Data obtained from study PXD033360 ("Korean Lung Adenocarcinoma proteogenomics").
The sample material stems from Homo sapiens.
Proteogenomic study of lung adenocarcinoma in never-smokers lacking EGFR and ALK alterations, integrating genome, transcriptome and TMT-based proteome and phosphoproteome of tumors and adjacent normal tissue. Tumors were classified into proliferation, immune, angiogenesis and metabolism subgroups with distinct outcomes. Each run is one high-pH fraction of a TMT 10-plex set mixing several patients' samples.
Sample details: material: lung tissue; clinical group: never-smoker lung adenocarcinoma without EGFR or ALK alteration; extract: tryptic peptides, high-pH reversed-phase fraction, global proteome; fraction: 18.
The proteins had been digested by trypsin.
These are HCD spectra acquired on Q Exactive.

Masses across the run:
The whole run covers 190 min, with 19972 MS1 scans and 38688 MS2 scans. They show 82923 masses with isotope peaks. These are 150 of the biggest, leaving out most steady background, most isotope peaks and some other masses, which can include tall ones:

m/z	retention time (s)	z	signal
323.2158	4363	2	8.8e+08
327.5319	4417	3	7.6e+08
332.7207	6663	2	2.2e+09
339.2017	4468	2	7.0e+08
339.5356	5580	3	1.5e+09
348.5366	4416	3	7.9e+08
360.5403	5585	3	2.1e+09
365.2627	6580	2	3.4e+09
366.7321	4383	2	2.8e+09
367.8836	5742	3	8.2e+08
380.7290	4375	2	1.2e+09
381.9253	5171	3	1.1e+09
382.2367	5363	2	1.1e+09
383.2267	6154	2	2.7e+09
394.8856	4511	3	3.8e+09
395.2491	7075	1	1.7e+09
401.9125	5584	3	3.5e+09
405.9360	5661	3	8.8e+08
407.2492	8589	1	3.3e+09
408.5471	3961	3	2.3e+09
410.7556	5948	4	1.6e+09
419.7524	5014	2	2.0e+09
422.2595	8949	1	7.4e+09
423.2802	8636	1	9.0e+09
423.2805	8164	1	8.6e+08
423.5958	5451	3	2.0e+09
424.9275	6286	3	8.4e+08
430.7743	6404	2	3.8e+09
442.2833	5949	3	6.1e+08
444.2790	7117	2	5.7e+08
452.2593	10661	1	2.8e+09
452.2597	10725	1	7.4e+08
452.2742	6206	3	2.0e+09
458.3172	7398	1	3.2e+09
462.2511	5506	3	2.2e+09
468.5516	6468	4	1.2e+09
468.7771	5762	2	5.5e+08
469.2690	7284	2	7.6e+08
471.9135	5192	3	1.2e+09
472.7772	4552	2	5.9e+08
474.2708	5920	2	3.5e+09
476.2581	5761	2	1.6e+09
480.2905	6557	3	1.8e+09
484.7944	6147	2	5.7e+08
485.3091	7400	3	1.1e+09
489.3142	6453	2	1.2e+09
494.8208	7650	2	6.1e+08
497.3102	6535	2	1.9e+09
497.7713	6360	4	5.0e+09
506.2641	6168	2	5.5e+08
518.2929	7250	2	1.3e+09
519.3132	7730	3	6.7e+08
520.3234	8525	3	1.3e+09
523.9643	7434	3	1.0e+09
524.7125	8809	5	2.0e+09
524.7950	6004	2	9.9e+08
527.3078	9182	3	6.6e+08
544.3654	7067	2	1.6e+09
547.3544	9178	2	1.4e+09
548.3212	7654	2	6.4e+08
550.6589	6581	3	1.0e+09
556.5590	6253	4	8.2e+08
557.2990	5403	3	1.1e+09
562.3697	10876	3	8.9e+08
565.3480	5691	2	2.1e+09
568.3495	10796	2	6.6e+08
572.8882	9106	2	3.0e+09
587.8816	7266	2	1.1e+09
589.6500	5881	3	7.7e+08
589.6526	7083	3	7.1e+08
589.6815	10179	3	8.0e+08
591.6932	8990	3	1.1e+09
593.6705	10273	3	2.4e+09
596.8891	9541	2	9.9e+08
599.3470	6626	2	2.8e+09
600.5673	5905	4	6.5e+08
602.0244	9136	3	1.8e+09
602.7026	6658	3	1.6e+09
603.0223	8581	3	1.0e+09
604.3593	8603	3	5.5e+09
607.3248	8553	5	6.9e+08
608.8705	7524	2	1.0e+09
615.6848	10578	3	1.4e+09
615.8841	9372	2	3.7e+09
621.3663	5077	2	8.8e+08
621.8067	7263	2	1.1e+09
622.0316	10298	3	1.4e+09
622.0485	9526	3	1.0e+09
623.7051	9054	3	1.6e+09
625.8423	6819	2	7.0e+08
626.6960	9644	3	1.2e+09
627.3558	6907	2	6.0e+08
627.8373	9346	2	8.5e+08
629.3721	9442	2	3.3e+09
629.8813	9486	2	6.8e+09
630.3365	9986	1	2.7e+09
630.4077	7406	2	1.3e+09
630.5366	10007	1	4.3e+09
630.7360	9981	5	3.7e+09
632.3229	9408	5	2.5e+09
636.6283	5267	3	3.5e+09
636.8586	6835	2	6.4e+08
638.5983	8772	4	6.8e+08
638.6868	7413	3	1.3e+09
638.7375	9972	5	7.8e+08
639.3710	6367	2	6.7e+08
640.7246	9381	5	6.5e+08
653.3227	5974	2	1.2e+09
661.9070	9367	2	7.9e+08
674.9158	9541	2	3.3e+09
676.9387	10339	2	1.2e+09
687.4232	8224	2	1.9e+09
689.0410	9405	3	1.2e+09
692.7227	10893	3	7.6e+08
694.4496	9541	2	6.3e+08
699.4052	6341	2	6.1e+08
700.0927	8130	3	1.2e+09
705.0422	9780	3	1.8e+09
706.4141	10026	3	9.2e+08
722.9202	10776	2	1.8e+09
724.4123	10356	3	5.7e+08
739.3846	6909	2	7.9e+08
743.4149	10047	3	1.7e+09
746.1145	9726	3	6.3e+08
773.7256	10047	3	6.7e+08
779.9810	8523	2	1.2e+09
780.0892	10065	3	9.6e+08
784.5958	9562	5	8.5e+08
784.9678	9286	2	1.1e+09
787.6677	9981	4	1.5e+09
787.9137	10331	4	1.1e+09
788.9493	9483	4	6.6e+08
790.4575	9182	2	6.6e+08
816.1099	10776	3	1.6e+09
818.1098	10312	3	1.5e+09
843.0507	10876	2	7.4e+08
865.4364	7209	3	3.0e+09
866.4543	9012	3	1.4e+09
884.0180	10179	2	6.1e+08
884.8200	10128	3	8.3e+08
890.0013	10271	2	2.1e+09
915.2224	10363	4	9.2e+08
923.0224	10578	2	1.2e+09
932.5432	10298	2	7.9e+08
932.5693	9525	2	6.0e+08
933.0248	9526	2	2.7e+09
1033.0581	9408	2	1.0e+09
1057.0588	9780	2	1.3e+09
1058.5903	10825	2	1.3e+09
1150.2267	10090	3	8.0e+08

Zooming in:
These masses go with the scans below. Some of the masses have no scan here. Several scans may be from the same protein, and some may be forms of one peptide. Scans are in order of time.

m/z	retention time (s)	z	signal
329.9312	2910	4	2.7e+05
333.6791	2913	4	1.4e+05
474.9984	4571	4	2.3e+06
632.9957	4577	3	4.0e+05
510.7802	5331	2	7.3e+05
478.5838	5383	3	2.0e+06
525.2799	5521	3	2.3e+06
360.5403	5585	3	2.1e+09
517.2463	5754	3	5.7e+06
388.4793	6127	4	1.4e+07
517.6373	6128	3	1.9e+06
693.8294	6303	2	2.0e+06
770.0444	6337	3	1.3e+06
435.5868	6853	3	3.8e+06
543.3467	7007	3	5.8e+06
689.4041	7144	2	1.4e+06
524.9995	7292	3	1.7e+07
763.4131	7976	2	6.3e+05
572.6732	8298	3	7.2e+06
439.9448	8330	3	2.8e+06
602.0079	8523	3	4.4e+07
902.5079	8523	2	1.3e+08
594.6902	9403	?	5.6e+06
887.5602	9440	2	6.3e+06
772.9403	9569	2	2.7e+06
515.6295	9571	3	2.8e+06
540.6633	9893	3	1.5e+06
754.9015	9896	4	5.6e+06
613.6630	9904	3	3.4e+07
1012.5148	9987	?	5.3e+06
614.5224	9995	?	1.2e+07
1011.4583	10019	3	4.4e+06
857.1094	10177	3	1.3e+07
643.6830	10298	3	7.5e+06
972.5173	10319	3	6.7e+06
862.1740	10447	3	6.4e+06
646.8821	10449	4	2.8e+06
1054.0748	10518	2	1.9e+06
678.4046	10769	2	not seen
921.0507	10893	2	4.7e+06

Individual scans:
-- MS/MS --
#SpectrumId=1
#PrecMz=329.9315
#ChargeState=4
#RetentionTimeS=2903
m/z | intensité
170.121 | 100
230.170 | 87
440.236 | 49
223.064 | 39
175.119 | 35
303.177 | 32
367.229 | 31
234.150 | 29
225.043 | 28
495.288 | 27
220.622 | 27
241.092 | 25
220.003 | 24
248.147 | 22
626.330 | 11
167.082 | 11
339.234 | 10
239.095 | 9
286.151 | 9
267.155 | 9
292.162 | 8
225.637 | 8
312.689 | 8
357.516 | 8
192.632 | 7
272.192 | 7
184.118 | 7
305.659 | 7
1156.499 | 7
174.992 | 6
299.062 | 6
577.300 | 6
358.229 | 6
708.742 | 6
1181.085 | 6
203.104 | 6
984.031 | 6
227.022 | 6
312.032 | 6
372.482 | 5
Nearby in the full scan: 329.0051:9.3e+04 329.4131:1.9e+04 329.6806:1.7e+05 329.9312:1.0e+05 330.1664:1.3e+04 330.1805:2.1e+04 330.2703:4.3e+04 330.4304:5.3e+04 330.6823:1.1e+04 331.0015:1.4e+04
Assignment: (+229.16)-HQMLHHQR with an M+1 precursor (0.99)
Labelled peaks:
ion	m/z
y(1)	175.119
b(1) 2+	184.118
y(3) 2+	220.622
cleaved tag	230.170
b(2) 2+	248.147
y(2)-NH3	286.151
y(2)	303.177
a(1)	339.234
b(1)	367.229
y(3)	440.236
b(2)	495.288
y(4)	577.300
b(3)	626.330

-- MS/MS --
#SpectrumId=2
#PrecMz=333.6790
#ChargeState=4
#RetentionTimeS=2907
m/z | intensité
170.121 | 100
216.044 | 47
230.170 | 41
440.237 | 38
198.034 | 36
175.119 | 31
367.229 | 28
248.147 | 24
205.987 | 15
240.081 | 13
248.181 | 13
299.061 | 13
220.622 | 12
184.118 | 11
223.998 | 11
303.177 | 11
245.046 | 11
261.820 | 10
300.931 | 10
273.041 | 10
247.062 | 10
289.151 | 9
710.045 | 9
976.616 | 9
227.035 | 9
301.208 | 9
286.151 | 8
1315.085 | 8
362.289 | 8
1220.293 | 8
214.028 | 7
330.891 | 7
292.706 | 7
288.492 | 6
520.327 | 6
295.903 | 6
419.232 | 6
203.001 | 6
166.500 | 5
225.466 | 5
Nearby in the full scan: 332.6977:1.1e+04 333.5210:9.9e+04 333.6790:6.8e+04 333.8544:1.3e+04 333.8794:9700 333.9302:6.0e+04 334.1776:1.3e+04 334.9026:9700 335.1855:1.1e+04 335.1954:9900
Assignment: (+229.16)-HQM(+15.99)LHHQR (0.99)
Labelled peaks:
ion	m/z
y(1)	175.119
b(1) 2+	184.118
y(3) 2+	220.622
cleaved tag	230.170
b(2) 2+	248.147
y(2)-NH3	286.151
y(4) 2+	289.151
y(2)	303.177
b(1)	367.229
y(3)	440.237

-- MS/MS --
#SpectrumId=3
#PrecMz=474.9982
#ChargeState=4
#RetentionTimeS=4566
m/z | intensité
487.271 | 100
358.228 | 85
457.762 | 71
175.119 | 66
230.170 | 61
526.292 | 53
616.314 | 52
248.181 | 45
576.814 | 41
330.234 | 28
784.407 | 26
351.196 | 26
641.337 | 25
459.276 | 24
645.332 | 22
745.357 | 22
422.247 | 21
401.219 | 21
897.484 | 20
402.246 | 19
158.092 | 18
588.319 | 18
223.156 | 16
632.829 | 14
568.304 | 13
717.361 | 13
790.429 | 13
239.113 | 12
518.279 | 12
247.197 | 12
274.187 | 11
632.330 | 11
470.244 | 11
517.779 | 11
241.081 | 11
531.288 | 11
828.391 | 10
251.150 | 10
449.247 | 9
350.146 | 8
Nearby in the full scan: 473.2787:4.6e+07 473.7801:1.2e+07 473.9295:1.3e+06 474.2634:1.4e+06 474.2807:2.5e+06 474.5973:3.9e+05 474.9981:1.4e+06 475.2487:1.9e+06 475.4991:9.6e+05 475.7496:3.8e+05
Assignment: (+229.16)-QEEETHIRNEQVR (0.99)
Labelled peaks:
ion	m/z
y(1)-NH3	158.092
y(1)	175.119
int(HI-CO)	223.156
cleaved tag	230.170
int(TH)	239.113
int(HI)	251.150
y(2)	274.187
a(1)	330.234
y(8) 3+	351.196
b(1)	358.228
y(6) 2+	401.219
y(3)	402.246
y(7)-NH3 2+	449.247
y(7) 2+	457.762
a(2)	459.276
b(2)-NH3	470.244
b(2)	487.271
y(8)-NH3 2+	517.779
y(8)-NH3 2+ isotope	518.279
y(8) 2+	526.292
y(4)	531.288
y(9)-NH3 2+	568.304
y(9) 2+	576.814
a(3)	588.319
b(3)	616.314
y(10)-H2O 2+	632.330
y(10)-NH3 2+	632.829
y(10) 2+	641.337
y(5)	645.332
a(4)	717.361
b(4)	745.357
y(6)-NH3	784.407
b(5)-H2O	828.391
y(7)-NH3	897.484

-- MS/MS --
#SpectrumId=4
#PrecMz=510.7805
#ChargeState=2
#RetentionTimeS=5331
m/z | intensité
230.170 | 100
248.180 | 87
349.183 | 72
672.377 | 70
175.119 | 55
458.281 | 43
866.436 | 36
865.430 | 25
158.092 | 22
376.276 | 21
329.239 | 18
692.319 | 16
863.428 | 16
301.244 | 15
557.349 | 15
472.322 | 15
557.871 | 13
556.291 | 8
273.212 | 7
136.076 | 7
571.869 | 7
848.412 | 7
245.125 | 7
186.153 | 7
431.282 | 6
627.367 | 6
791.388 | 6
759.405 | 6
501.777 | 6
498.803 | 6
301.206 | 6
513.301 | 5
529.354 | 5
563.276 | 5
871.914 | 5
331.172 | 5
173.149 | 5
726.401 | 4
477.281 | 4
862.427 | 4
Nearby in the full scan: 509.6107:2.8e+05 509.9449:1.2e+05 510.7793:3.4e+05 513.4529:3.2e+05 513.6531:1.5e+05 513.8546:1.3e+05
Assignment: (+229.16)-VEVDSSR (0.99)
Labelled peaks:
ion	m/z
y(1)-NH3	158.092
y(1)	175.119
cleaved tag	230.170
y(2)-NH3	245.125
a(1)	301.244
b(1)	329.239
y(3)-H2O	331.172
y(3)	349.183
b(2)	458.281
parent-H2O 2+	501.777
a(3)	529.354
b(3)	557.349
y(5)	563.276
b(4)	672.377
y(6)	692.319
b(5)	759.405

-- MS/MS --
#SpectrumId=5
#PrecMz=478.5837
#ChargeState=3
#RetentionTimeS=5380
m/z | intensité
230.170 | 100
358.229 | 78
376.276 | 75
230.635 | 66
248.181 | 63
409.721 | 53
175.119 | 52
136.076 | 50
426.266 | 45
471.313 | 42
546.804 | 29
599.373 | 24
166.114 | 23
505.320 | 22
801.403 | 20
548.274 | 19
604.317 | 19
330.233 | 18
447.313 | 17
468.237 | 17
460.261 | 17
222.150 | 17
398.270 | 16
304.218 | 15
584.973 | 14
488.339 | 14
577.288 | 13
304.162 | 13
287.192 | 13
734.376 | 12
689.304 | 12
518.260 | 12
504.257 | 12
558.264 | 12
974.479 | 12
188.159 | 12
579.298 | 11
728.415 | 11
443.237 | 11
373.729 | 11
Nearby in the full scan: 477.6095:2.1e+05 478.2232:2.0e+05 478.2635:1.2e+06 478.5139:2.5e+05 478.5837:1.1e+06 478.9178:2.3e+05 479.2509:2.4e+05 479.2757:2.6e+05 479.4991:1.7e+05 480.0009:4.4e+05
Assignment: (+229.16)-QLQEMDERR (0.99)
Labelled peaks:
ion	m/z
y(2) 2+	166.114
y(1)	175.119
cleaved tag	230.170
y(3) 2+	230.635
a(1)	330.233
b(1)	358.229
y(3)-NH3	443.237
y(3)	460.261
b(2)	471.313
y(4)-NH3	558.264
b(3)	599.373
y(5)-NH3	689.304
b(4)	728.415
b(6)	974.479

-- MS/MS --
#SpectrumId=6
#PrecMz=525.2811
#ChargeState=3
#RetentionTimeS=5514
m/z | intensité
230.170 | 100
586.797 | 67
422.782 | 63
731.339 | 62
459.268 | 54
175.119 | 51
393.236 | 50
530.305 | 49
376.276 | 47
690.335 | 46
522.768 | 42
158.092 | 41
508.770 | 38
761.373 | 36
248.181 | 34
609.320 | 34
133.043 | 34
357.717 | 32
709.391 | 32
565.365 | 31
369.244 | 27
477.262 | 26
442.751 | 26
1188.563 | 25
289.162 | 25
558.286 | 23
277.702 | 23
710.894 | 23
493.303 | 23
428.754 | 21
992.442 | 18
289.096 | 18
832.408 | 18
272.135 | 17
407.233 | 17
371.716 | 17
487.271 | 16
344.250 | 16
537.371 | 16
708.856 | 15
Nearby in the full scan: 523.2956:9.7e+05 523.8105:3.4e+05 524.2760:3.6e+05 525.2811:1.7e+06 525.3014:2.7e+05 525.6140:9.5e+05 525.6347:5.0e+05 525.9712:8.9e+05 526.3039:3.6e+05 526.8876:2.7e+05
Assignment: (+229.16)-RPVC(+57.02)AAC(+57.02)AGLGGR (0.99)
Labelled peaks:
ion	m/z
imm C(cam)	133.043
y(1)-NH3	158.092
y(1)	175.119
cleaved tag	230.170
y(3)-NH3	272.135
int(C(+57.02)AG)	289.096
y(3)	289.162
b(4) 2+	371.716
b(5) 2+	407.233
b(6) 2+	442.751
y(5)	459.268
b(7) 2+	522.768
y(6)	530.305
b(8) 2+	558.286
b(3)-NH3	565.365
b(9) 2+	586.797
y(7)	690.335
y(8)	761.373
y(9)	832.408
y(10)	992.442
y(12)	1188.563

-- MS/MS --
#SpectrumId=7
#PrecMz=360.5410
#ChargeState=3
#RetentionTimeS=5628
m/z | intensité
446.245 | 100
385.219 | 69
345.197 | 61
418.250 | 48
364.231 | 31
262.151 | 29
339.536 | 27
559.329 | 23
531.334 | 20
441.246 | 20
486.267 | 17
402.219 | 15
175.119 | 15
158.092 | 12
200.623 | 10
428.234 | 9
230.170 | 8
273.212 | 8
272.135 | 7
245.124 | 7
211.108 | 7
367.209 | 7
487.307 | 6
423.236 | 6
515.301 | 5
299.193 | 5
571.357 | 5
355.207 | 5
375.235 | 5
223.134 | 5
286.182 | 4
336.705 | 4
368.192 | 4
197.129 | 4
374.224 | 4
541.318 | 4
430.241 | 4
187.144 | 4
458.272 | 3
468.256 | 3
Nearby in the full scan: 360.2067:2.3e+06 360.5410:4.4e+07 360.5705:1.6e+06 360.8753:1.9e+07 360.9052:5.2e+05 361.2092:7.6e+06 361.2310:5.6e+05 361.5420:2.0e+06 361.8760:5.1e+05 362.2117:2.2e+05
Assignment: no reliable match

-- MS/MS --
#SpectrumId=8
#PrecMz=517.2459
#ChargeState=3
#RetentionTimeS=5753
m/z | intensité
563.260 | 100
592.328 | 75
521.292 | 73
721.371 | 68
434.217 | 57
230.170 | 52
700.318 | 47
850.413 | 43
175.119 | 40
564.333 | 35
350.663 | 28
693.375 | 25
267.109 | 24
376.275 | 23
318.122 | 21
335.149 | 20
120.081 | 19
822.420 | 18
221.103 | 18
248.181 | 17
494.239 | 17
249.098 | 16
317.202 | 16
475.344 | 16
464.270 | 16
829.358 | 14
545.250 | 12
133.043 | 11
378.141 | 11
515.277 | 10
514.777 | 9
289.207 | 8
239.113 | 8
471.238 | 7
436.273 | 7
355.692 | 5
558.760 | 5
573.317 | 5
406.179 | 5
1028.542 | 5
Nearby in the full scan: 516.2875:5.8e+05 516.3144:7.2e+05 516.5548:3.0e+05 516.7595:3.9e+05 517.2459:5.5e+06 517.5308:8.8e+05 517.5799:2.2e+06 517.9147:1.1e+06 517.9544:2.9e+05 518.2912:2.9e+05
Assignment: (+229.16)-SFGAEEHEVC(+57.02)R (0.99)
Labelled peaks:
ion	m/z
imm F	120.081
imm C(cam)	133.043
y(1)	175.119
cleaved tag	230.170
int(EH-CO)	239.113
int(EH-H2O)	249.098
int(EH)	267.109
a(1)	289.207
b(1)	317.202
y(2)-NH3	318.122
y(2)	335.149
y(5) 2+	350.663
y(6)-H2O 2+	406.179
y(3)	434.217
a(2)	436.273
b(2)	464.270
b(7) 2+	494.239
b(3)	521.292
y(4)-H2O	545.250
b(8) 2+	558.760
y(4)	563.260
a(4)	564.333
b(4)	592.328
a(5)	693.375
y(5)	700.318
b(5)	721.371
a(6)	822.420
y(6)	829.358
b(6)	850.413

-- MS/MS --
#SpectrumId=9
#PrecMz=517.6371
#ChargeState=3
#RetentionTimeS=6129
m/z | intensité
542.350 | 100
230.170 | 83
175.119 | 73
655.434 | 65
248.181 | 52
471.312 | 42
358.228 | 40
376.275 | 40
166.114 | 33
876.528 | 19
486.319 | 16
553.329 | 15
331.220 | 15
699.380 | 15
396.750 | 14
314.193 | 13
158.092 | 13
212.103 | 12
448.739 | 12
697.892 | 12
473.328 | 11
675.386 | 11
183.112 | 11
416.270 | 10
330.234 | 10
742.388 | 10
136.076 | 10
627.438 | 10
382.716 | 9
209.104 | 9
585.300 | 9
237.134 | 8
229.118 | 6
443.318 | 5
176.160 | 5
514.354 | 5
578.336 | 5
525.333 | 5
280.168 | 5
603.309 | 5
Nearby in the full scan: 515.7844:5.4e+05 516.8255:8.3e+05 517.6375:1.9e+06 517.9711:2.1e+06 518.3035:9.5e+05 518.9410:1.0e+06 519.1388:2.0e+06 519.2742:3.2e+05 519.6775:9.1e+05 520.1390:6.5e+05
Assignment: (+229.16)-QIALHAELDRR (0.99)
Labelled peaks:
ion	m/z
y(1)-NH3	158.092
y(2) 2+	166.114
y(1)	175.119
int(HA)	209.104
int(LD)	229.118
cleaved tag	230.170
y(4) 2+	280.168
y(2)-NH3	314.193
a(1)	330.234
y(2)	331.220
b(1)	358.228
b(5) 2+	396.750
a(2)	443.318
y(7) 2+	448.739
b(2)	471.312
a(3)	514.354
b(3)	542.350
b(8) 2+	553.329
a(4)	627.438
b(4)	655.434
y(6)-NH3	742.388

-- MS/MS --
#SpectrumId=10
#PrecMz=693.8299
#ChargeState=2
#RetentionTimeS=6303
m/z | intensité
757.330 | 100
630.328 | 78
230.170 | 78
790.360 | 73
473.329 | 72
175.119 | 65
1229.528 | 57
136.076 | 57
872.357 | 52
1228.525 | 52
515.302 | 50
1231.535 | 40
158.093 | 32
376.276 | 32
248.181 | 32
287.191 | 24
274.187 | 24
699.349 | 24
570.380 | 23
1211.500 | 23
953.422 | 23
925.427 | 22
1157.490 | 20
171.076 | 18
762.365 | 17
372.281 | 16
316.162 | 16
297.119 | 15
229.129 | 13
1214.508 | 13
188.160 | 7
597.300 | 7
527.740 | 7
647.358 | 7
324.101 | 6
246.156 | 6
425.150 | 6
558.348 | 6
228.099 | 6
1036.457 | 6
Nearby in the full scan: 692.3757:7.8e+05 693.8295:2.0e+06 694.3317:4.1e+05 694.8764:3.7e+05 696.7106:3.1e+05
Assignment: (+229.16)-GIDDC(+57.02)YTSAR (0.99)
Labelled peaks:
ion	m/z
imm Y	136.076
y(1)-NH3	158.093
y(1)	175.119
y(2)-NH3	229.129
cleaved tag	230.170
y(2)	246.156
b(1)	287.191
y(3)-NH3	316.162
int(C(+57.02)Y)	324.101
a(2)	372.281
int(C(+57.02)YT)	425.150
b(3)	515.302
y(5)	597.300
b(4)	630.328
y(6)	757.330
a(5)	762.365
b(5)	790.360
y(7)	872.357
a(6)	925.427
b(6)	953.422
b(7)-H2O	1036.457

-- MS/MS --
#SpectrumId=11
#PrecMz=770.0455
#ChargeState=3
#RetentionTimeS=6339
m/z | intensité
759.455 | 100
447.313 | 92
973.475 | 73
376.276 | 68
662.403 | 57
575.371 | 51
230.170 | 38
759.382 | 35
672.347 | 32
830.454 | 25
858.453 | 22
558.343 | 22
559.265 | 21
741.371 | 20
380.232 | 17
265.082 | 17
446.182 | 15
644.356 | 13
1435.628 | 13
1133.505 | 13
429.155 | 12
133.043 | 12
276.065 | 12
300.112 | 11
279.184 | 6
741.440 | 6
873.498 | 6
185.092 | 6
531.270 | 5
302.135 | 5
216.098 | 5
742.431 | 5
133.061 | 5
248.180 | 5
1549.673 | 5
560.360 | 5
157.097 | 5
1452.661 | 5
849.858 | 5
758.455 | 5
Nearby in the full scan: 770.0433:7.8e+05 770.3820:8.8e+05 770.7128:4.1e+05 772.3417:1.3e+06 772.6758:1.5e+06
Assignment: C(+57.02)REILSVDC(+57.02)STNNPSQAK(+229.16) (0.99)
Labelled peaks:
ion	m/z
a(1)	133.043
int(PS-CO)	157.097
int(PS)	185.092
int(TN)	216.098
cleaved tag	230.170
int(DC(+57.02))	276.065
b(2)-NH3	300.112
int(SVD)	302.135
y(1)	376.276
y(5) 2+	380.232
b(3)-NH3	429.155
b(3)	446.182
y(2)	447.313
a(4)	531.270
y(3)-NH3	558.343
b(4)	559.265
y(3)	575.371
a(5)	644.356
y(4)	662.403
b(5)	672.347
b(6)-H2O	741.371
y(5)-H2O	741.440
y(5)-NH3	742.431
b(6)	759.382
y(5)	759.455
a(7)	830.454
b(7)	858.453
y(6)	873.498
b(8)	973.475
b(9)	1133.505
b(12)	1435.628
b(13)	1549.673

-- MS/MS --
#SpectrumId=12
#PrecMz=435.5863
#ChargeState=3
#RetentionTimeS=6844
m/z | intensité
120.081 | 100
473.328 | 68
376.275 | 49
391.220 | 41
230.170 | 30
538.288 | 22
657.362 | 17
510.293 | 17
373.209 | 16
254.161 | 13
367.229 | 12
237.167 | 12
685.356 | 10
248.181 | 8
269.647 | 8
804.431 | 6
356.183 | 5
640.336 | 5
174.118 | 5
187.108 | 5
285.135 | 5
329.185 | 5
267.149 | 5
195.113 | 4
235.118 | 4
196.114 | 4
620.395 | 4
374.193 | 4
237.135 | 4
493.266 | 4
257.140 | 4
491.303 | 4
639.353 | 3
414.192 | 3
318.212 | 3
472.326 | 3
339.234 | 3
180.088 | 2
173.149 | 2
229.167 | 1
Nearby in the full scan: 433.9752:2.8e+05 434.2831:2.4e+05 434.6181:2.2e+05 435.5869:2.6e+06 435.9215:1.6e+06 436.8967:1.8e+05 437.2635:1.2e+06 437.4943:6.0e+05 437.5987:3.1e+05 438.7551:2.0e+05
Assignment: RPHFFFPK(+229.16) (0.99)
Labelled peaks:
ion	m/z
imm F	120.081
b(3)-H2O 2+	187.108
b(3) 2+	196.114
cleaved tag	230.170
int(PH)	235.118
b(2)-NH3	237.135
y(2) 2+	237.167
b(2)	254.161
int(HF-CO)	257.140
b(4) 2+	269.647
int(HF)	285.135
b(3)-H2O	373.209
b(3)-NH3	374.193
y(1)	376.275
b(3)	391.220
y(2)	473.328
a(4)	510.293
b(4)	538.288
y(3)	620.395
a(5)	657.362
b(5)	685.356

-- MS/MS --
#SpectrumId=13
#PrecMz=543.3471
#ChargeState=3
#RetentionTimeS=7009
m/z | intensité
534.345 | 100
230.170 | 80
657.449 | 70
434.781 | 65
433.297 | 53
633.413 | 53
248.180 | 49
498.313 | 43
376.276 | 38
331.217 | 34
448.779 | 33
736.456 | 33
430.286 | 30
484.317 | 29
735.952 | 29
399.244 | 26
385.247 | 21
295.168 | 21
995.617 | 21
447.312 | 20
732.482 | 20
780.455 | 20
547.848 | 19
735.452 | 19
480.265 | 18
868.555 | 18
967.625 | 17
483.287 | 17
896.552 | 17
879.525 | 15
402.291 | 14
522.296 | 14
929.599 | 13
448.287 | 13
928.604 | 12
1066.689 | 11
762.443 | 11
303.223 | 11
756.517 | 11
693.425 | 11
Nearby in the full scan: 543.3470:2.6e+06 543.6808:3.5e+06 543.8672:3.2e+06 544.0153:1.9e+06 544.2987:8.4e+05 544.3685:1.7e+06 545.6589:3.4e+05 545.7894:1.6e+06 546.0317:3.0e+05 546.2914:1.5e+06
Assignment: (+229.16)-NRPLSVVVTGK(+229.16) (0.99)
Labelled peaks:
ion	m/z
cleaved tag	230.170
y(1)	376.276
int(SVVV)	385.247
b(5) 2+	399.244
y(2)	433.297
b(6) 2+	448.779
b(2)-NH3	483.287
b(7) 2+	498.313
y(3)	534.345
b(8) 2+	547.848
y(4)	633.413
b(4)-NH3	693.425
y(5)	732.482
b(5)-NH3	780.455
a(6)	868.555
b(6)-NH3	879.525
b(6)	896.552
a(7)	967.625
b(7)	995.617

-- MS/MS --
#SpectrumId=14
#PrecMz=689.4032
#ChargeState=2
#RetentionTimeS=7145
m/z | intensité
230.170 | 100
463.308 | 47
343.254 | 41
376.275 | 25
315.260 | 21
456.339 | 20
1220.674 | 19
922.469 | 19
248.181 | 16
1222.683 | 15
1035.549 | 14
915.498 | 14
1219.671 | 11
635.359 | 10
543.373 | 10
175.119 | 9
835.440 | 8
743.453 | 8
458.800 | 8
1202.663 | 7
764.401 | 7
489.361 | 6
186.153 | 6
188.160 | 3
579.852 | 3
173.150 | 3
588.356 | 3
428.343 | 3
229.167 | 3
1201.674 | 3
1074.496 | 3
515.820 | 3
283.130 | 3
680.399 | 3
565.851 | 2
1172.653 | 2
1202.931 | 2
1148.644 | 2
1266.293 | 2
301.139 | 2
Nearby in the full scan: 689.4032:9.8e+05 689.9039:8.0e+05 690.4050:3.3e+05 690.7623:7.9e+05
Assignment: (+229.16)-IISAEGDSK(+229.16) (0.99)
Labelled peaks:
ion	m/z
cleaved tag	230.170
a(1)	315.260
b(1)	343.254
y(1)	376.275
a(2)	428.343
b(2)	456.339
y(2)	463.308
b(3)	543.373
y(4)	635.359
parent-H2O 2+	680.399
b(5)	743.453
y(5)	764.401
y(6)	835.440
b(7)	915.498
y(7)	922.469
y(8)	1035.549

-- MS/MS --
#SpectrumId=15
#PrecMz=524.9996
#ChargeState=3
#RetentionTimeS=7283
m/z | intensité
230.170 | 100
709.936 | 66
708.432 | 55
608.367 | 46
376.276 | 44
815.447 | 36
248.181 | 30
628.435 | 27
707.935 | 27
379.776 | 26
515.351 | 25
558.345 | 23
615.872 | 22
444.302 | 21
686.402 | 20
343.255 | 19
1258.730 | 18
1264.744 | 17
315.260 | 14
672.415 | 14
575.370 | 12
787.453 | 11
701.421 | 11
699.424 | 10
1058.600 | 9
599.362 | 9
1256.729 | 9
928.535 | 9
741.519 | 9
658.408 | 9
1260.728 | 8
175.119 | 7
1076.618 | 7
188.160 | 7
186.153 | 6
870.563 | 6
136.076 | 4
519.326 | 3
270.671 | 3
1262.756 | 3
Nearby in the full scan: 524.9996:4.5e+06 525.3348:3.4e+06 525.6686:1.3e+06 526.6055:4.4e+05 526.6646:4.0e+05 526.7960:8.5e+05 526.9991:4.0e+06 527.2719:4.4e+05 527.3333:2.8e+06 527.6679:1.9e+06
Assignment: (+229.16)-LTNQELLRK(+229.16) (0.99)
Labelled peaks:
ion	m/z
cleaved tag	230.170
a(1)	315.260
b(1)	343.255
y(1)	376.276
y(4) 2+	379.776
b(2)	444.302
y(2)-NH3	515.351
parent-NH3 3+	519.326
b(3)	558.345
b(8) 2+	599.362
y(8) 2+	615.872
y(3)-NH3	628.435
a(4)	658.408
b(4)	686.402
y(4)-NH3	741.519
a(5)	787.453
b(5)	815.447
y(5)-NH3	870.563
b(6)	928.535

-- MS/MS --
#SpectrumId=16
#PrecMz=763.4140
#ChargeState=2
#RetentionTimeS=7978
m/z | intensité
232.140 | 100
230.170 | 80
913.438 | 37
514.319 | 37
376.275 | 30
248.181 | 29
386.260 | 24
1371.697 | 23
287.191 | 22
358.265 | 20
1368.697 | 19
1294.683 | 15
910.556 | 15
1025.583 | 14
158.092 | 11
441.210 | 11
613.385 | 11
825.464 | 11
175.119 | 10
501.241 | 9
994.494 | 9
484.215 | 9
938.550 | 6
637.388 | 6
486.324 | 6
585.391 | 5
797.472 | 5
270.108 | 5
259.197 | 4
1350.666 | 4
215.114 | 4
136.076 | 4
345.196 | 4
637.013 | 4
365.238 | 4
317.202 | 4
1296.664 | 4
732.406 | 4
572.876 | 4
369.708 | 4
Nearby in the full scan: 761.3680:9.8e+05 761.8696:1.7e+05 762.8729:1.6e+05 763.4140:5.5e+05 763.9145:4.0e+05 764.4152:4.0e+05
Assignment: (+229.16)-GVQVE(-18.01)TISPGDGR (0.65); else (+229.16)-GVQVET(-18.01)ISPGDGR (0.10); else (+229.16)-GVQVETIS(-18.01)PGDGR (0.10)
The fragments leave the site open.
Labelled peaks, taking the likeliest candidate:
ion	m/z
y(1)-NH3	158.092
y(1)	175.119
y(2)-NH3	215.114
cleaved tag	230.170
y(2)	232.140
a(1)	259.197
int(PGD)	270.108
b(1)	287.191
a(2)	358.265
b(2)	386.260
y(5)-NH3	484.215
a(3)	486.324
y(5)	501.241
b(3)	514.319
a(4)	585.391
b(4)	613.385
a(6)	797.472
b(6)	825.464
a(7)	910.556
y(9)	913.438
b(7)	938.550
y(10)-H2O	994.494
b(8)	1025.583
b(11)	1294.683

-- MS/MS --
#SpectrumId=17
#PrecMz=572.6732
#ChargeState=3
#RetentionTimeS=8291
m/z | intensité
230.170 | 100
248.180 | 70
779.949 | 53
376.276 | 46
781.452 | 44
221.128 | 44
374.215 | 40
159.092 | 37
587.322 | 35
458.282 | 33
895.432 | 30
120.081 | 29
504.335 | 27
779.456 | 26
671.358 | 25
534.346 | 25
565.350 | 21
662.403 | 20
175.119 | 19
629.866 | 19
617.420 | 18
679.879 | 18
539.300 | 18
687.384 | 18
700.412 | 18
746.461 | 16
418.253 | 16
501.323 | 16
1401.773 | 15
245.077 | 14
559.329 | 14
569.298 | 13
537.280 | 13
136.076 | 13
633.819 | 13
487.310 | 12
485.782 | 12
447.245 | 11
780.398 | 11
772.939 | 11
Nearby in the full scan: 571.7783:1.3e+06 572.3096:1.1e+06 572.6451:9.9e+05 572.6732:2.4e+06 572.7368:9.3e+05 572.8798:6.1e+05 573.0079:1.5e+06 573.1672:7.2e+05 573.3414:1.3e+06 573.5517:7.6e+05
Assignment: (+229.16)-IDELNRELQK(+229.16) (0.99)
Labelled peaks:
ion	m/z
cleaved tag	230.170
y(1)	376.276
b(2)	458.282
b(6) 2+	485.782
y(2)-NH3	487.310
y(2)	504.335
a(3)	559.329
y(7) 2+	565.350
b(3)	587.322
y(3)	617.420
y(8) 2+	629.866
y(9) 2+	687.384
b(4)	700.412
y(4)	746.461

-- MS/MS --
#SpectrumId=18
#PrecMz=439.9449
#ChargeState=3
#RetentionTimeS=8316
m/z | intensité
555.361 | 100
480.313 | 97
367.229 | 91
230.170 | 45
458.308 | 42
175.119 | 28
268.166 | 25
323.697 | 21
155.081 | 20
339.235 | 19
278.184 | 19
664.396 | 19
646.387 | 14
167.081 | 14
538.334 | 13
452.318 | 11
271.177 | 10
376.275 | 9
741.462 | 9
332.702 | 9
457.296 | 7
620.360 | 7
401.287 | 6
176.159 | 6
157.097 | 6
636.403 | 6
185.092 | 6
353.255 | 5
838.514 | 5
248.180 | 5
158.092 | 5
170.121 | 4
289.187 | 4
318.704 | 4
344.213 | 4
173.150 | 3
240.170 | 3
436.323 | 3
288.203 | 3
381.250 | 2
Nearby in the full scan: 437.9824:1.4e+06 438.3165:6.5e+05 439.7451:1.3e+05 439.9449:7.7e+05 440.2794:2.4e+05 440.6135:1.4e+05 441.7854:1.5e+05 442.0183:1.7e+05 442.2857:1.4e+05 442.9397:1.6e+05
Assignment: (+229.16)-HLPSVPGLLR (0.99)
Labelled peaks:
ion	m/z
int(PG)	155.081
int(PS-CO)	157.097
y(1)-NH3	158.092
int(PS-H2O)	167.081
y(1)	175.119
int(PS)	185.092
cleaved tag	230.170
int(PGL)	268.166
y(2)-NH3	271.177
y(5) 2+	278.184
y(2)	288.203
b(3) 2+	289.187
b(4)-H2O 2+	323.697
b(4) 2+	332.702
a(1)	339.235
b(1)	367.229
int(PGLL)	381.250
y(3)	401.287
a(2)	452.318
y(4)	458.308
b(2)	480.313
y(5)-NH3	538.334
y(5)	555.361
a(4)	636.403
b(4)-H2O	646.387
b(4)	664.396
y(7)	741.462
y(8)	838.514

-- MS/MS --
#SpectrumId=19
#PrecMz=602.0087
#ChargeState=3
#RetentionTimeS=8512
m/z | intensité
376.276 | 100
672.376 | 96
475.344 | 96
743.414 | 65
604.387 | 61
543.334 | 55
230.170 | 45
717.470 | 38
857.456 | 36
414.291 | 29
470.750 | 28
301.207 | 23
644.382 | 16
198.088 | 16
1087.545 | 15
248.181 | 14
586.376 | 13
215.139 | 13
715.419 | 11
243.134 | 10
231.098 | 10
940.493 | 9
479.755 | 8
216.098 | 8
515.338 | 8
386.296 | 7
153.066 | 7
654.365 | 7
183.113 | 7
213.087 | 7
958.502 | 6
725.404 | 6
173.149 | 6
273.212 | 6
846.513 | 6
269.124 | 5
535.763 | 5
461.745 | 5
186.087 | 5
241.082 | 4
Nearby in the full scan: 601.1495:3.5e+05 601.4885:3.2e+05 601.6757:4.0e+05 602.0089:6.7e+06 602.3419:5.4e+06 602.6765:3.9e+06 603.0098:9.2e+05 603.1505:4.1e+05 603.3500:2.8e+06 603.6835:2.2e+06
Assignment: (+229.16)-ALEEANTELEVK(+229.16) (0.99)
Labelled peaks:
ion	m/z
int(AN)	186.087
int(NT-H2O)	198.088
int(TE-H2O)	213.087
int(LE-CO)	215.139
int(NT)	216.098
cleaved tag	230.170
int(TE)	231.098
int(LE)	243.134
a(1)	273.212
b(1)	301.207
y(1)	376.276
a(2)	386.296
b(2)	414.291
y(2)	475.344
a(3)	515.338
b(3)	543.334
y(3)-H2O	586.376
y(3)	604.387
a(4)	644.382
b(4)-H2O	654.365
b(4)	672.376
a(5)	715.419
y(4)	717.470
b(5)-H2O	725.404
b(5)	743.414
y(5)	846.513
b(6)	857.456
b(7)-H2O	940.493
b(7)	958.502
b(8)	1087.545

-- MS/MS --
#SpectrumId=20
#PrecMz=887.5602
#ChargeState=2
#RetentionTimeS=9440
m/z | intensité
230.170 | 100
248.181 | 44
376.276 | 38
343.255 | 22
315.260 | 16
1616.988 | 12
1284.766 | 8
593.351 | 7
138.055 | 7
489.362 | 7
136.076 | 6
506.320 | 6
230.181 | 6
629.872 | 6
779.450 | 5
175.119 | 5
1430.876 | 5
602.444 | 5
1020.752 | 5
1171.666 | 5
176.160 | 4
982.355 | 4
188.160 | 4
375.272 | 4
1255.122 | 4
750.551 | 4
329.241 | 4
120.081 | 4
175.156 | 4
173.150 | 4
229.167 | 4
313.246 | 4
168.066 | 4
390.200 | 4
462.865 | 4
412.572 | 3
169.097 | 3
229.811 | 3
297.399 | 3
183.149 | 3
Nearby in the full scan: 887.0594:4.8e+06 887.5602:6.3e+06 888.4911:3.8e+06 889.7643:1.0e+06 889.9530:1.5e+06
Assignment: none found

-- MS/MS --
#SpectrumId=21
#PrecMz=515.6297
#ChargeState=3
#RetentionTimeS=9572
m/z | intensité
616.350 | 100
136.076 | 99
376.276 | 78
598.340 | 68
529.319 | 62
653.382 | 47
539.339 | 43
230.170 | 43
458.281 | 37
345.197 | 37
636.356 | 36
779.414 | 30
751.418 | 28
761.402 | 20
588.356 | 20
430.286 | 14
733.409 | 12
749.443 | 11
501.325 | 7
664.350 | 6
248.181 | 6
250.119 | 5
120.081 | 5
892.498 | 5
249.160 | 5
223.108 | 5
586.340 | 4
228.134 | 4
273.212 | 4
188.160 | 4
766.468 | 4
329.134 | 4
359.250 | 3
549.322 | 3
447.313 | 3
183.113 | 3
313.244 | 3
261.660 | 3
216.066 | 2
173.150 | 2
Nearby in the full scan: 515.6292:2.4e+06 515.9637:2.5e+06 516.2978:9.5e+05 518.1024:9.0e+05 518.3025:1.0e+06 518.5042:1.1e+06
Assignment: (+229.16)-DLASYLNYK(+229.16) (0.99)
Labelled peaks:
ion	m/z
imm Y	136.076
int(LN)	228.134
cleaved tag	230.170
y(2)-NH3 2+	261.660
b(1)	345.197
y(1)-NH3	359.250
y(1)	376.276
a(2)	430.286
b(2)	458.281
a(3)	501.325
b(3)	529.319
y(2)	539.339
a(4)	588.356
b(4)-H2O	598.340
b(4)	616.350
y(3)-NH3	636.356
y(3)	653.382
y(4)-NH3	749.443
a(5)	751.418
b(5)-H2O	761.402
y(4)	766.468
b(5)	779.414
b(6)	892.498

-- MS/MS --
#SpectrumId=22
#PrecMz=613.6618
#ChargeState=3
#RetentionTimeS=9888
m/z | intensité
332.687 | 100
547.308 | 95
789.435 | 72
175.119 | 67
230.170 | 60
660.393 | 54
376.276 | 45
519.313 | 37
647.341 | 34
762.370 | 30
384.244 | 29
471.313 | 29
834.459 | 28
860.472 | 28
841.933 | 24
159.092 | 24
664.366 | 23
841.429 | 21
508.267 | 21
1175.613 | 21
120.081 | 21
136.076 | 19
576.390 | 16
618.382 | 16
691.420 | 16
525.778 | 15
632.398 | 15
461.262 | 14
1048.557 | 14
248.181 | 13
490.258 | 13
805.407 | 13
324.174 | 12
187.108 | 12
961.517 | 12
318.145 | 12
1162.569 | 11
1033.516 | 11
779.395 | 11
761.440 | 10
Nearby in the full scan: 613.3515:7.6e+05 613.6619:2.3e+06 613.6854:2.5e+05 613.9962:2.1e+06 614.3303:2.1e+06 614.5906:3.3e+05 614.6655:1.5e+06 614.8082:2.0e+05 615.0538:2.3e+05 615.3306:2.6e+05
Assignment: (+229.16)-PGYLEATVDWFRR (0.99)
Labelled peaks:
ion	m/z
imm F	120.081
imm Y	136.076
imm W	159.092
y(1)	175.119
cleaved tag	230.170
y(4)-NH3 2+	324.174
y(4) 2+	332.687
b(2)	384.244
y(3)-NH3	461.262
y(7) 2+	490.258
a(3)	519.313
y(8) 2+	525.778
b(3)	547.308
a(4)	632.398
y(4)-NH3	647.341
b(4)	660.393
y(4)	664.366
a(5)	761.440
y(5)-NH3	762.370
y(5)	779.395
b(5)	789.435
b(6)	860.472
b(7)	961.517
y(8)-NH3	1033.516
y(9)-NH3	1162.569
b(9)	1175.613

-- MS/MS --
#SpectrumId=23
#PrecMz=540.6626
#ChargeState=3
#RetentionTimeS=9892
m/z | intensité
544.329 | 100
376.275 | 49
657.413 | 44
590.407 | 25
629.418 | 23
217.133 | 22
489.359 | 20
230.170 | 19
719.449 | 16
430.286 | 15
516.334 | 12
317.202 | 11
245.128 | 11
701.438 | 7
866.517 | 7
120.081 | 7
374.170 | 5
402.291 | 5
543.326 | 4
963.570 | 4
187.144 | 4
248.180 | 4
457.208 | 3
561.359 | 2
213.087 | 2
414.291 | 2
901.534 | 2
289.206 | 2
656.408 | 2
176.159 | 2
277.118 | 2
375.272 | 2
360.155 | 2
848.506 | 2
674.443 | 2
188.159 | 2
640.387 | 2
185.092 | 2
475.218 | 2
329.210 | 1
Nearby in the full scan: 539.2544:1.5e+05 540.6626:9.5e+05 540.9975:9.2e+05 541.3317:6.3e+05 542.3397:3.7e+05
Assignment: unidentified

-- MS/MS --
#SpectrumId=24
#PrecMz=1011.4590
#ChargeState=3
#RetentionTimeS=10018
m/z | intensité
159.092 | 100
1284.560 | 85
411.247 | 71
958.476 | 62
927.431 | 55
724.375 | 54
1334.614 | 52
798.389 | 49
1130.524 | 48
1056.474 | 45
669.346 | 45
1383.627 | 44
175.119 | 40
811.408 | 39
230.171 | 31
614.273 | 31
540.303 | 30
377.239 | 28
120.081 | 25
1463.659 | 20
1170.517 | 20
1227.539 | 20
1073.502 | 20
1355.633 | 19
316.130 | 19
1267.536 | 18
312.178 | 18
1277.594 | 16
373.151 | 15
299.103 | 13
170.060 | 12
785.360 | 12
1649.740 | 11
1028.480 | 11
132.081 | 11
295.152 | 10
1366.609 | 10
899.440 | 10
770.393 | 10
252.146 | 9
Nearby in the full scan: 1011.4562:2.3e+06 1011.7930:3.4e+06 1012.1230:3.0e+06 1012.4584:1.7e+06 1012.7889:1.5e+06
Assignment: (+229.16)-FYEEEENGGVWEGFGDFSPTDVHR (0.99)
Labelled peaks:
ion	m/z
imm F	120.081
imm W	159.092
y(1)	175.119
cleaved tag	230.171
y(2)-NH3	295.152
y(2)	312.178
int(WE)	316.130
int(WEG)	373.151
b(1)	377.239
y(3)	411.247
b(2)	540.303
b(3)	669.346
y(6)	724.375
a(4)	770.393
b(4)	798.389
y(7)	811.408
a(5)	899.440
b(5)	927.431
y(8)	958.476
a(6)	1028.480
b(6)	1056.474
y(9)	1073.502
y(10)	1130.524
b(7)	1170.517
b(8)	1227.539
b(9)-NH3	1267.536
y(11)	1277.594
b(9)	1284.560
y(12)	1334.614
a(10)	1355.633
b(10)-NH3	1366.609
b(10)	1383.627
y(13)	1463.659
y(14)	1649.740

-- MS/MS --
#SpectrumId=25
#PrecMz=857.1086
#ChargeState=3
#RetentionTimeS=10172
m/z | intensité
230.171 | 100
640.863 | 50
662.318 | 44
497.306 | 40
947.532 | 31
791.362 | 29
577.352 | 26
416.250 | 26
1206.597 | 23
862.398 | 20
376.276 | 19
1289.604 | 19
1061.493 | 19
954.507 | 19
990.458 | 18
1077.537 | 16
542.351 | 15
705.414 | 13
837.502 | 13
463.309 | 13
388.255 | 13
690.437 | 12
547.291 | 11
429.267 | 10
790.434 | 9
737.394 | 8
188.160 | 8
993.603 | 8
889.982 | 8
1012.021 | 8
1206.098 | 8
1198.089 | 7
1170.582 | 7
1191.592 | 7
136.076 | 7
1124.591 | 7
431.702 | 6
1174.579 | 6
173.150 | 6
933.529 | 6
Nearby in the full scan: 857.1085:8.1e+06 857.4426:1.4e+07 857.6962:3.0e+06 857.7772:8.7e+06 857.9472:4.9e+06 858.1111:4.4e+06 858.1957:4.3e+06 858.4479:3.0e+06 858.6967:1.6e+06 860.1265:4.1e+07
Assignment: (+229.16)-WMDEAQALDTADRFINSK(+229.16) (0.99)
Labelled peaks:
ion	m/z
cleaved tag	230.171
y(1)	376.276
a(1)	388.255
b(1)	416.250
y(2)	463.309
y(6) 2+	497.306
b(2)	547.291
y(3)	577.352
y(9) 2+	640.863
b(3)	662.318
y(4)	690.437
y(12) 2+	790.434
b(4)	791.362
y(5)	837.502
b(5)	862.398
y(14) 2+	889.982
y(15) 2+	954.507
b(6)	990.458
y(6)	993.603
y(16) 2+	1012.021
b(7)	1061.493
y(17) 2+	1077.537
b(8)	1174.579
b(9)	1289.604

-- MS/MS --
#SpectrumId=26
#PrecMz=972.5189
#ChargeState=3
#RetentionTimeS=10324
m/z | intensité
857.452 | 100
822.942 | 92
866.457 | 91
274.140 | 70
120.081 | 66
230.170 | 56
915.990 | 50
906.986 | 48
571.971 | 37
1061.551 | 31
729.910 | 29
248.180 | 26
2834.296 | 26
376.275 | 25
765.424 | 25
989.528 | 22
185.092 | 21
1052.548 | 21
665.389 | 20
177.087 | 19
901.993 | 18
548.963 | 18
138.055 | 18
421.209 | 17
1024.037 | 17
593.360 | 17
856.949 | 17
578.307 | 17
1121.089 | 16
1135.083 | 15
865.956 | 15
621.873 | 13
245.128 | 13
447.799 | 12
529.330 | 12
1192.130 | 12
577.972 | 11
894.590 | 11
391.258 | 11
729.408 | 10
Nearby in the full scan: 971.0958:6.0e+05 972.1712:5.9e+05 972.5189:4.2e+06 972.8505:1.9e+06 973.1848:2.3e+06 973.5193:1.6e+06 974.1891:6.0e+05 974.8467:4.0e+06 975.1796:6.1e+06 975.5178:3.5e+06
Assignment: (+229.16)-K(+229.16)GHIYQGSEADSVFSGFLIFPSA (0.99)
Labelled peaks:
ion	m/z
imm F	120.081
y(2)	177.087
int(PS)	185.092
cleaved tag	230.170
int(FP)	245.128
y(3)	274.140
b(3) 2+	391.258
y(4)	421.209
b(4) 2+	447.799
b(5) 2+	529.330
b(6) 2+	593.360
b(7) 2+	621.873
b(8) 2+	665.389
b(9) 2+	729.910
b(10) 2+	765.424
b(11) 2+	822.942
b(12)-H2O 2+	857.452
b(12) 2+	866.457
b(4)	894.590
b(13)-H2O 2+	906.986
b(13) 2+	915.990
b(14) 2+	989.528
b(15)-H2O 2+	1024.037
b(16)-H2O 2+	1052.548
b(16) 2+	1061.551
b(17) 2+	1135.083

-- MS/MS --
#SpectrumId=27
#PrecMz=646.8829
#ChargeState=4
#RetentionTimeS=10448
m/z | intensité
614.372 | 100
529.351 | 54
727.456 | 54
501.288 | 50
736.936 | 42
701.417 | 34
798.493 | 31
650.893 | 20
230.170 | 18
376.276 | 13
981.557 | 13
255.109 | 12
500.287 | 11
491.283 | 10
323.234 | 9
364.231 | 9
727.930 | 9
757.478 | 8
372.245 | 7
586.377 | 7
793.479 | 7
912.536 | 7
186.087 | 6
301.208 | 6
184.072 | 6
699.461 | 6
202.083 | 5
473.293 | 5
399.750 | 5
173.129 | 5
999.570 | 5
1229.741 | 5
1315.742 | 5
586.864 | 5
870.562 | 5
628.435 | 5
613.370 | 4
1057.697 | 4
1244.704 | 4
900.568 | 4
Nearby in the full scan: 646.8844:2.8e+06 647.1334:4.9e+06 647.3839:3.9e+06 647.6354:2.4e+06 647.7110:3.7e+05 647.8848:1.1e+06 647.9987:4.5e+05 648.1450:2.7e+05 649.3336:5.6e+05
Assignment: (+229.16)-AAELIANSLATAGDGLIELRK(+229.16) (0.99)
Labelled peaks:
ion	m/z
int(NS-H2O)	184.072
int(AN)	186.087
int(NS)	202.083
cleaved tag	230.170
b(1)	301.208
y(3) 2+	323.234
b(2)	372.245
y(1)	376.276
a(3)	473.293
b(3)	501.288
y(7) 2+	529.351
a(4)	586.377
y(8) 2+	586.864
b(4)	614.372
y(3)-NH3	628.435
y(10) 2+	650.893
a(5)	699.461
y(11) 2+	701.417
b(5)	727.456
y(12)-H2O 2+	727.930
y(12) 2+	736.936
y(4)-NH3	757.478
y(13) 2+	793.479
b(6)	798.493
y(5)-NH3	870.562
b(7)	912.536
b(8)-H2O	981.557
b(8)	999.570
y(7)	1057.697
y(9)	1229.741

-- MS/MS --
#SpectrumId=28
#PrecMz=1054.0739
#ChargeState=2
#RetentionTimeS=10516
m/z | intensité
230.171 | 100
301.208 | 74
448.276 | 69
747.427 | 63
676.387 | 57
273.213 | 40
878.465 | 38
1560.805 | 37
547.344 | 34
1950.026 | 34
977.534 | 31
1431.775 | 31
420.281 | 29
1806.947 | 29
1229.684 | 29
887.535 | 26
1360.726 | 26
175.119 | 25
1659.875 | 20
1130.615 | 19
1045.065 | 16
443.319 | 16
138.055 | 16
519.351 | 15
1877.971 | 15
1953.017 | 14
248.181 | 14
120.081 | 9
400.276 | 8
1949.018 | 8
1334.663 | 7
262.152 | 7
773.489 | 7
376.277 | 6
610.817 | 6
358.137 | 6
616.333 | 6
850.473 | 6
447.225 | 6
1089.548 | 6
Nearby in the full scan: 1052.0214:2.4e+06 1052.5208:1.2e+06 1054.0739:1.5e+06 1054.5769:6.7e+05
Assignment: (+229.16)-AFVEAMVNENVSLVISR (0.99)
Labelled peaks:
ion	m/z
imm F	120.081
y(1)	175.119
cleaved tag	230.171
y(2)	262.152
a(1)	273.213
b(1)	301.208
int(NEN)	358.137
a(2)	420.281
int(FVEA)	447.225
b(2)	448.276
a(3)	519.351
b(3)	547.344
b(4)	676.387
b(5)	747.427
y(7)	773.489
a(6)	850.473
b(6)	878.465
y(8)	887.535
b(7)	977.534
parent-H2O 2+	1045.065
y(10)	1130.615
y(11)	1229.684
b(10)	1334.663
y(12)	1360.726
y(13)	1431.775
y(14)	1560.805
y(15)	1659.875
y(16)	1806.947

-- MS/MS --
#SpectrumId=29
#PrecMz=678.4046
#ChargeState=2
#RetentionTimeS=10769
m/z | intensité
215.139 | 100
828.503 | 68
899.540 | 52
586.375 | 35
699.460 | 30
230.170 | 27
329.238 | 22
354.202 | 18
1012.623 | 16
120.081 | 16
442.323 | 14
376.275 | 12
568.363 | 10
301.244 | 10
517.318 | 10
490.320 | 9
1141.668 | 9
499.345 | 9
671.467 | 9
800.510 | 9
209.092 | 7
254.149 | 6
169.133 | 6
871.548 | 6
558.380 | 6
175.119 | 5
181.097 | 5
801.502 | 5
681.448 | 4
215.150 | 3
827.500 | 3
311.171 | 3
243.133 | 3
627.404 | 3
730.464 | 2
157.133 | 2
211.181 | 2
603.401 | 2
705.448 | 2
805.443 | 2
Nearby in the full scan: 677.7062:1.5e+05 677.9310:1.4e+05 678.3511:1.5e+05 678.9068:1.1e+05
Assignment: (+229.16)-VLGSLEALEPV (0.99)
Labelled peaks:
ion	m/z
y(2)	215.139
cleaved tag	230.170
int(LE)	243.133
a(1)	301.244
b(1)	329.238
b(2)	442.323
b(3)	499.345
a(4)	558.380
b(4)-H2O	568.363
b(4)	586.375
a(5)	671.467
b(5)-H2O	681.448
b(5)	699.460
a(6)	800.510
b(6)	828.503
a(7)	871.548
b(7)	899.540
b(8)	1012.623
b(9)	1141.668

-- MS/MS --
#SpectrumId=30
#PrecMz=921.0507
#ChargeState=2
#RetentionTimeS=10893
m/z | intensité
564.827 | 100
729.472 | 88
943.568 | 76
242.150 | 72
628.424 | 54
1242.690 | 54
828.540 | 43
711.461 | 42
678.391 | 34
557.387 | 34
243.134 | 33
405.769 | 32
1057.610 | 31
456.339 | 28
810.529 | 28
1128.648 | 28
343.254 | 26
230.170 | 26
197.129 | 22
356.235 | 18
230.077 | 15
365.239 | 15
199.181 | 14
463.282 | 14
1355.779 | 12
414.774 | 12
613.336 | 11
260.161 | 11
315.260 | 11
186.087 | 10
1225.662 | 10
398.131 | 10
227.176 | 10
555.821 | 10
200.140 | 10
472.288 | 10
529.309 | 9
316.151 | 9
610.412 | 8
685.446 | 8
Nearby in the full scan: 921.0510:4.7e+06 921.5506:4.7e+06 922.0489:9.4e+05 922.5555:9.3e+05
Assignment: (+229.16)-ILTATVDNANILLQI (0.99)
Labelled peaks:
ion	m/z
int(NA)	186.087
int(IL-CO)	199.181
int(IL)	227.176
int(DN)	230.077
cleaved tag	230.170
y(2)-H2O	242.150
y(2)-NH3	243.134
y(2)	260.161
a(1)	315.260
int(TVD)	316.151
b(1)	343.254
b(2)	456.339
b(3)	557.387
b(4)-H2O	610.412
b(4)	628.424
b(5)-H2O	711.461
b(5)	729.472
b(6)-H2O	810.529
b(6)	828.540
b(7)	943.568
b(8)	1057.610
b(9)	1128.648
b(10)-NH3	1225.662
b(10)	1242.690
b(11)	1355.779

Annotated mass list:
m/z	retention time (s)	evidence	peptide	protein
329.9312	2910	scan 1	(+229.16)-HQMLHHQR with an M+1 precursor	YLPM1
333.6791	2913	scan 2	(+229.16)-HQM(+15.99)LHHQR	YLPM1
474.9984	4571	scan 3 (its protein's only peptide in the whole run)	(+229.16)-QEEETHIRNEQVR	PLA2G7 (rests on one peptide)
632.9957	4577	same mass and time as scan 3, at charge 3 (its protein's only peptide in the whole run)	(+229.16)-QEEETHIRNEQVR	PLA2G7 (rests on one peptide)
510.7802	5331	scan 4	(+229.16)-VEVDSSR	LMNB2
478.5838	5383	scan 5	(+229.16)-QLQEMDERR	FNBP1L
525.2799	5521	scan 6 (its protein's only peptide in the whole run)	(+229.16)-RPVC(+57.02)AAC(+57.02)AGLGGR	BSPRY (rests on one peptide)
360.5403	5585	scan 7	not assigned	-
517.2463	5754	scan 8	(+229.16)-SFGAEEHEVC(+57.02)R	TAP2
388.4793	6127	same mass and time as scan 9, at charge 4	(+229.16)-QIALHAELDRR	APPL1
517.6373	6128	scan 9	(+229.16)-QIALHAELDRR	APPL1
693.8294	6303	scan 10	(+229.16)-GIDDC(+57.02)YTSAR	RPS2
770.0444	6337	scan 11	C(+57.02)REILSVDC(+57.02)STNNPSQAK(+229.16)	CLU
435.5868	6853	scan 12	RPHFFFPK(+229.16)	CLU
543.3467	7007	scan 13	(+229.16)-NRPLSVVVTGK(+229.16)	AFAP1L2
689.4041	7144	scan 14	(+229.16)-IISAEGDSK(+229.16)	PHB1
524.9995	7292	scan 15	(+229.16)-LTNQELLRK(+229.16)	TMEM214
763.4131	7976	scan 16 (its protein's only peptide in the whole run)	(+229.16)-GVQVE(-18.01)TISPGDGR (site uncertain)	FKBP1A (rests on one peptide)
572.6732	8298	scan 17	(+229.16)-IDELNRELQK(+229.16)	FNBP1L
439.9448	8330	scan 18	(+229.16)-HLPSVPGLLR	MAOB
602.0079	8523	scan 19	(+229.16)-ALEEANTELEVK(+229.16)	KRT17 (or a close relative), a contaminant
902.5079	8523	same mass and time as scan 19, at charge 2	(+229.16)-ALEEANTELEVK(+229.16)	KRT17 (or a close relative), a contaminant
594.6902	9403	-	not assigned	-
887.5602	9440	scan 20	not assigned	-
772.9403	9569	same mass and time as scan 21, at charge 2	(+229.16)-DLASYLNYK(+229.16)	TMEM214
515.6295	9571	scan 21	(+229.16)-DLASYLNYK(+229.16)	TMEM214
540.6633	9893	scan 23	not assigned	-
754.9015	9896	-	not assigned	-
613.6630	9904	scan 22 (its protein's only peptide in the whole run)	(+229.16)-PGYLEATVDWFRR	PPA1 (rests on one peptide)
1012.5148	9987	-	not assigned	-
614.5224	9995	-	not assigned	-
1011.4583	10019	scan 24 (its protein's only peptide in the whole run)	(+229.16)-FYEEEENGGVWEGFGDFSPTDVHR	NFKB1 (rests on one peptide)
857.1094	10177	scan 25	(+229.16)-WMDEAQALDTADRFINSK(+229.16)	NAA15
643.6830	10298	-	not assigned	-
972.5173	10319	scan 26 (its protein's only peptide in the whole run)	(+229.16)-K(+229.16)GHIYQGSEADSVFSGFLIFPSA	C1QA (rests on one peptide)
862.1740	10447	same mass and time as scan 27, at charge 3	(+229.16)-AAELIANSLATAGDGLIELRK(+229.16)	PHB1
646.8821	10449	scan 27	(+229.16)-AAELIANSLATAGDGLIELRK(+229.16)	PHB1
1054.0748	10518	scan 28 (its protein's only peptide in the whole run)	(+229.16)-AFVEAMVNENVSLVISR	COPS4 (rests on one peptide)
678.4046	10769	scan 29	(+229.16)-VLGSLEALEPV	MAOB
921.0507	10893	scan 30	(+229.16)-ILTATVDNANILLQI	KRT17 (or a close relative), a contaminant

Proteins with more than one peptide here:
- Scans 5 and 17: 2 peptides of Formin-binding protein 1-like (FNBP1L, Q5T0N5). These scans cover residues 214-222 and 411-420 of its 605 residues.
- Scans 11 and 12: 2 peptides of Clusterin (CLU, P10909). These scans cover residues 215-222 and 305-322 of its 449 residues.
- Scans 14 and 27: 2 peptides of Prohibitin 1 (PHB1, P35232). These scans cover residues 211-240 of its 272 residues.
- Scans 15 and 21: 2 peptides of Transmembrane protein 214 (TMEM214, Q6NUQ4). These scans cover residues 144-152 and 445-453 of its 689 residues.
- Scans 18 and 29: 2 peptides of Amine oxidase [flavin-containing] B (MAOB, P27338). These scans cover residues 371-381 and 485-494 of its 520 residues.
- Scans 19 and 30: 2 peptides of Keratin, type I cytoskeletal 17 (KRT17, Q04695), a common contaminant. These scans cover residues 104-115 and 145-159 of its 432 residues.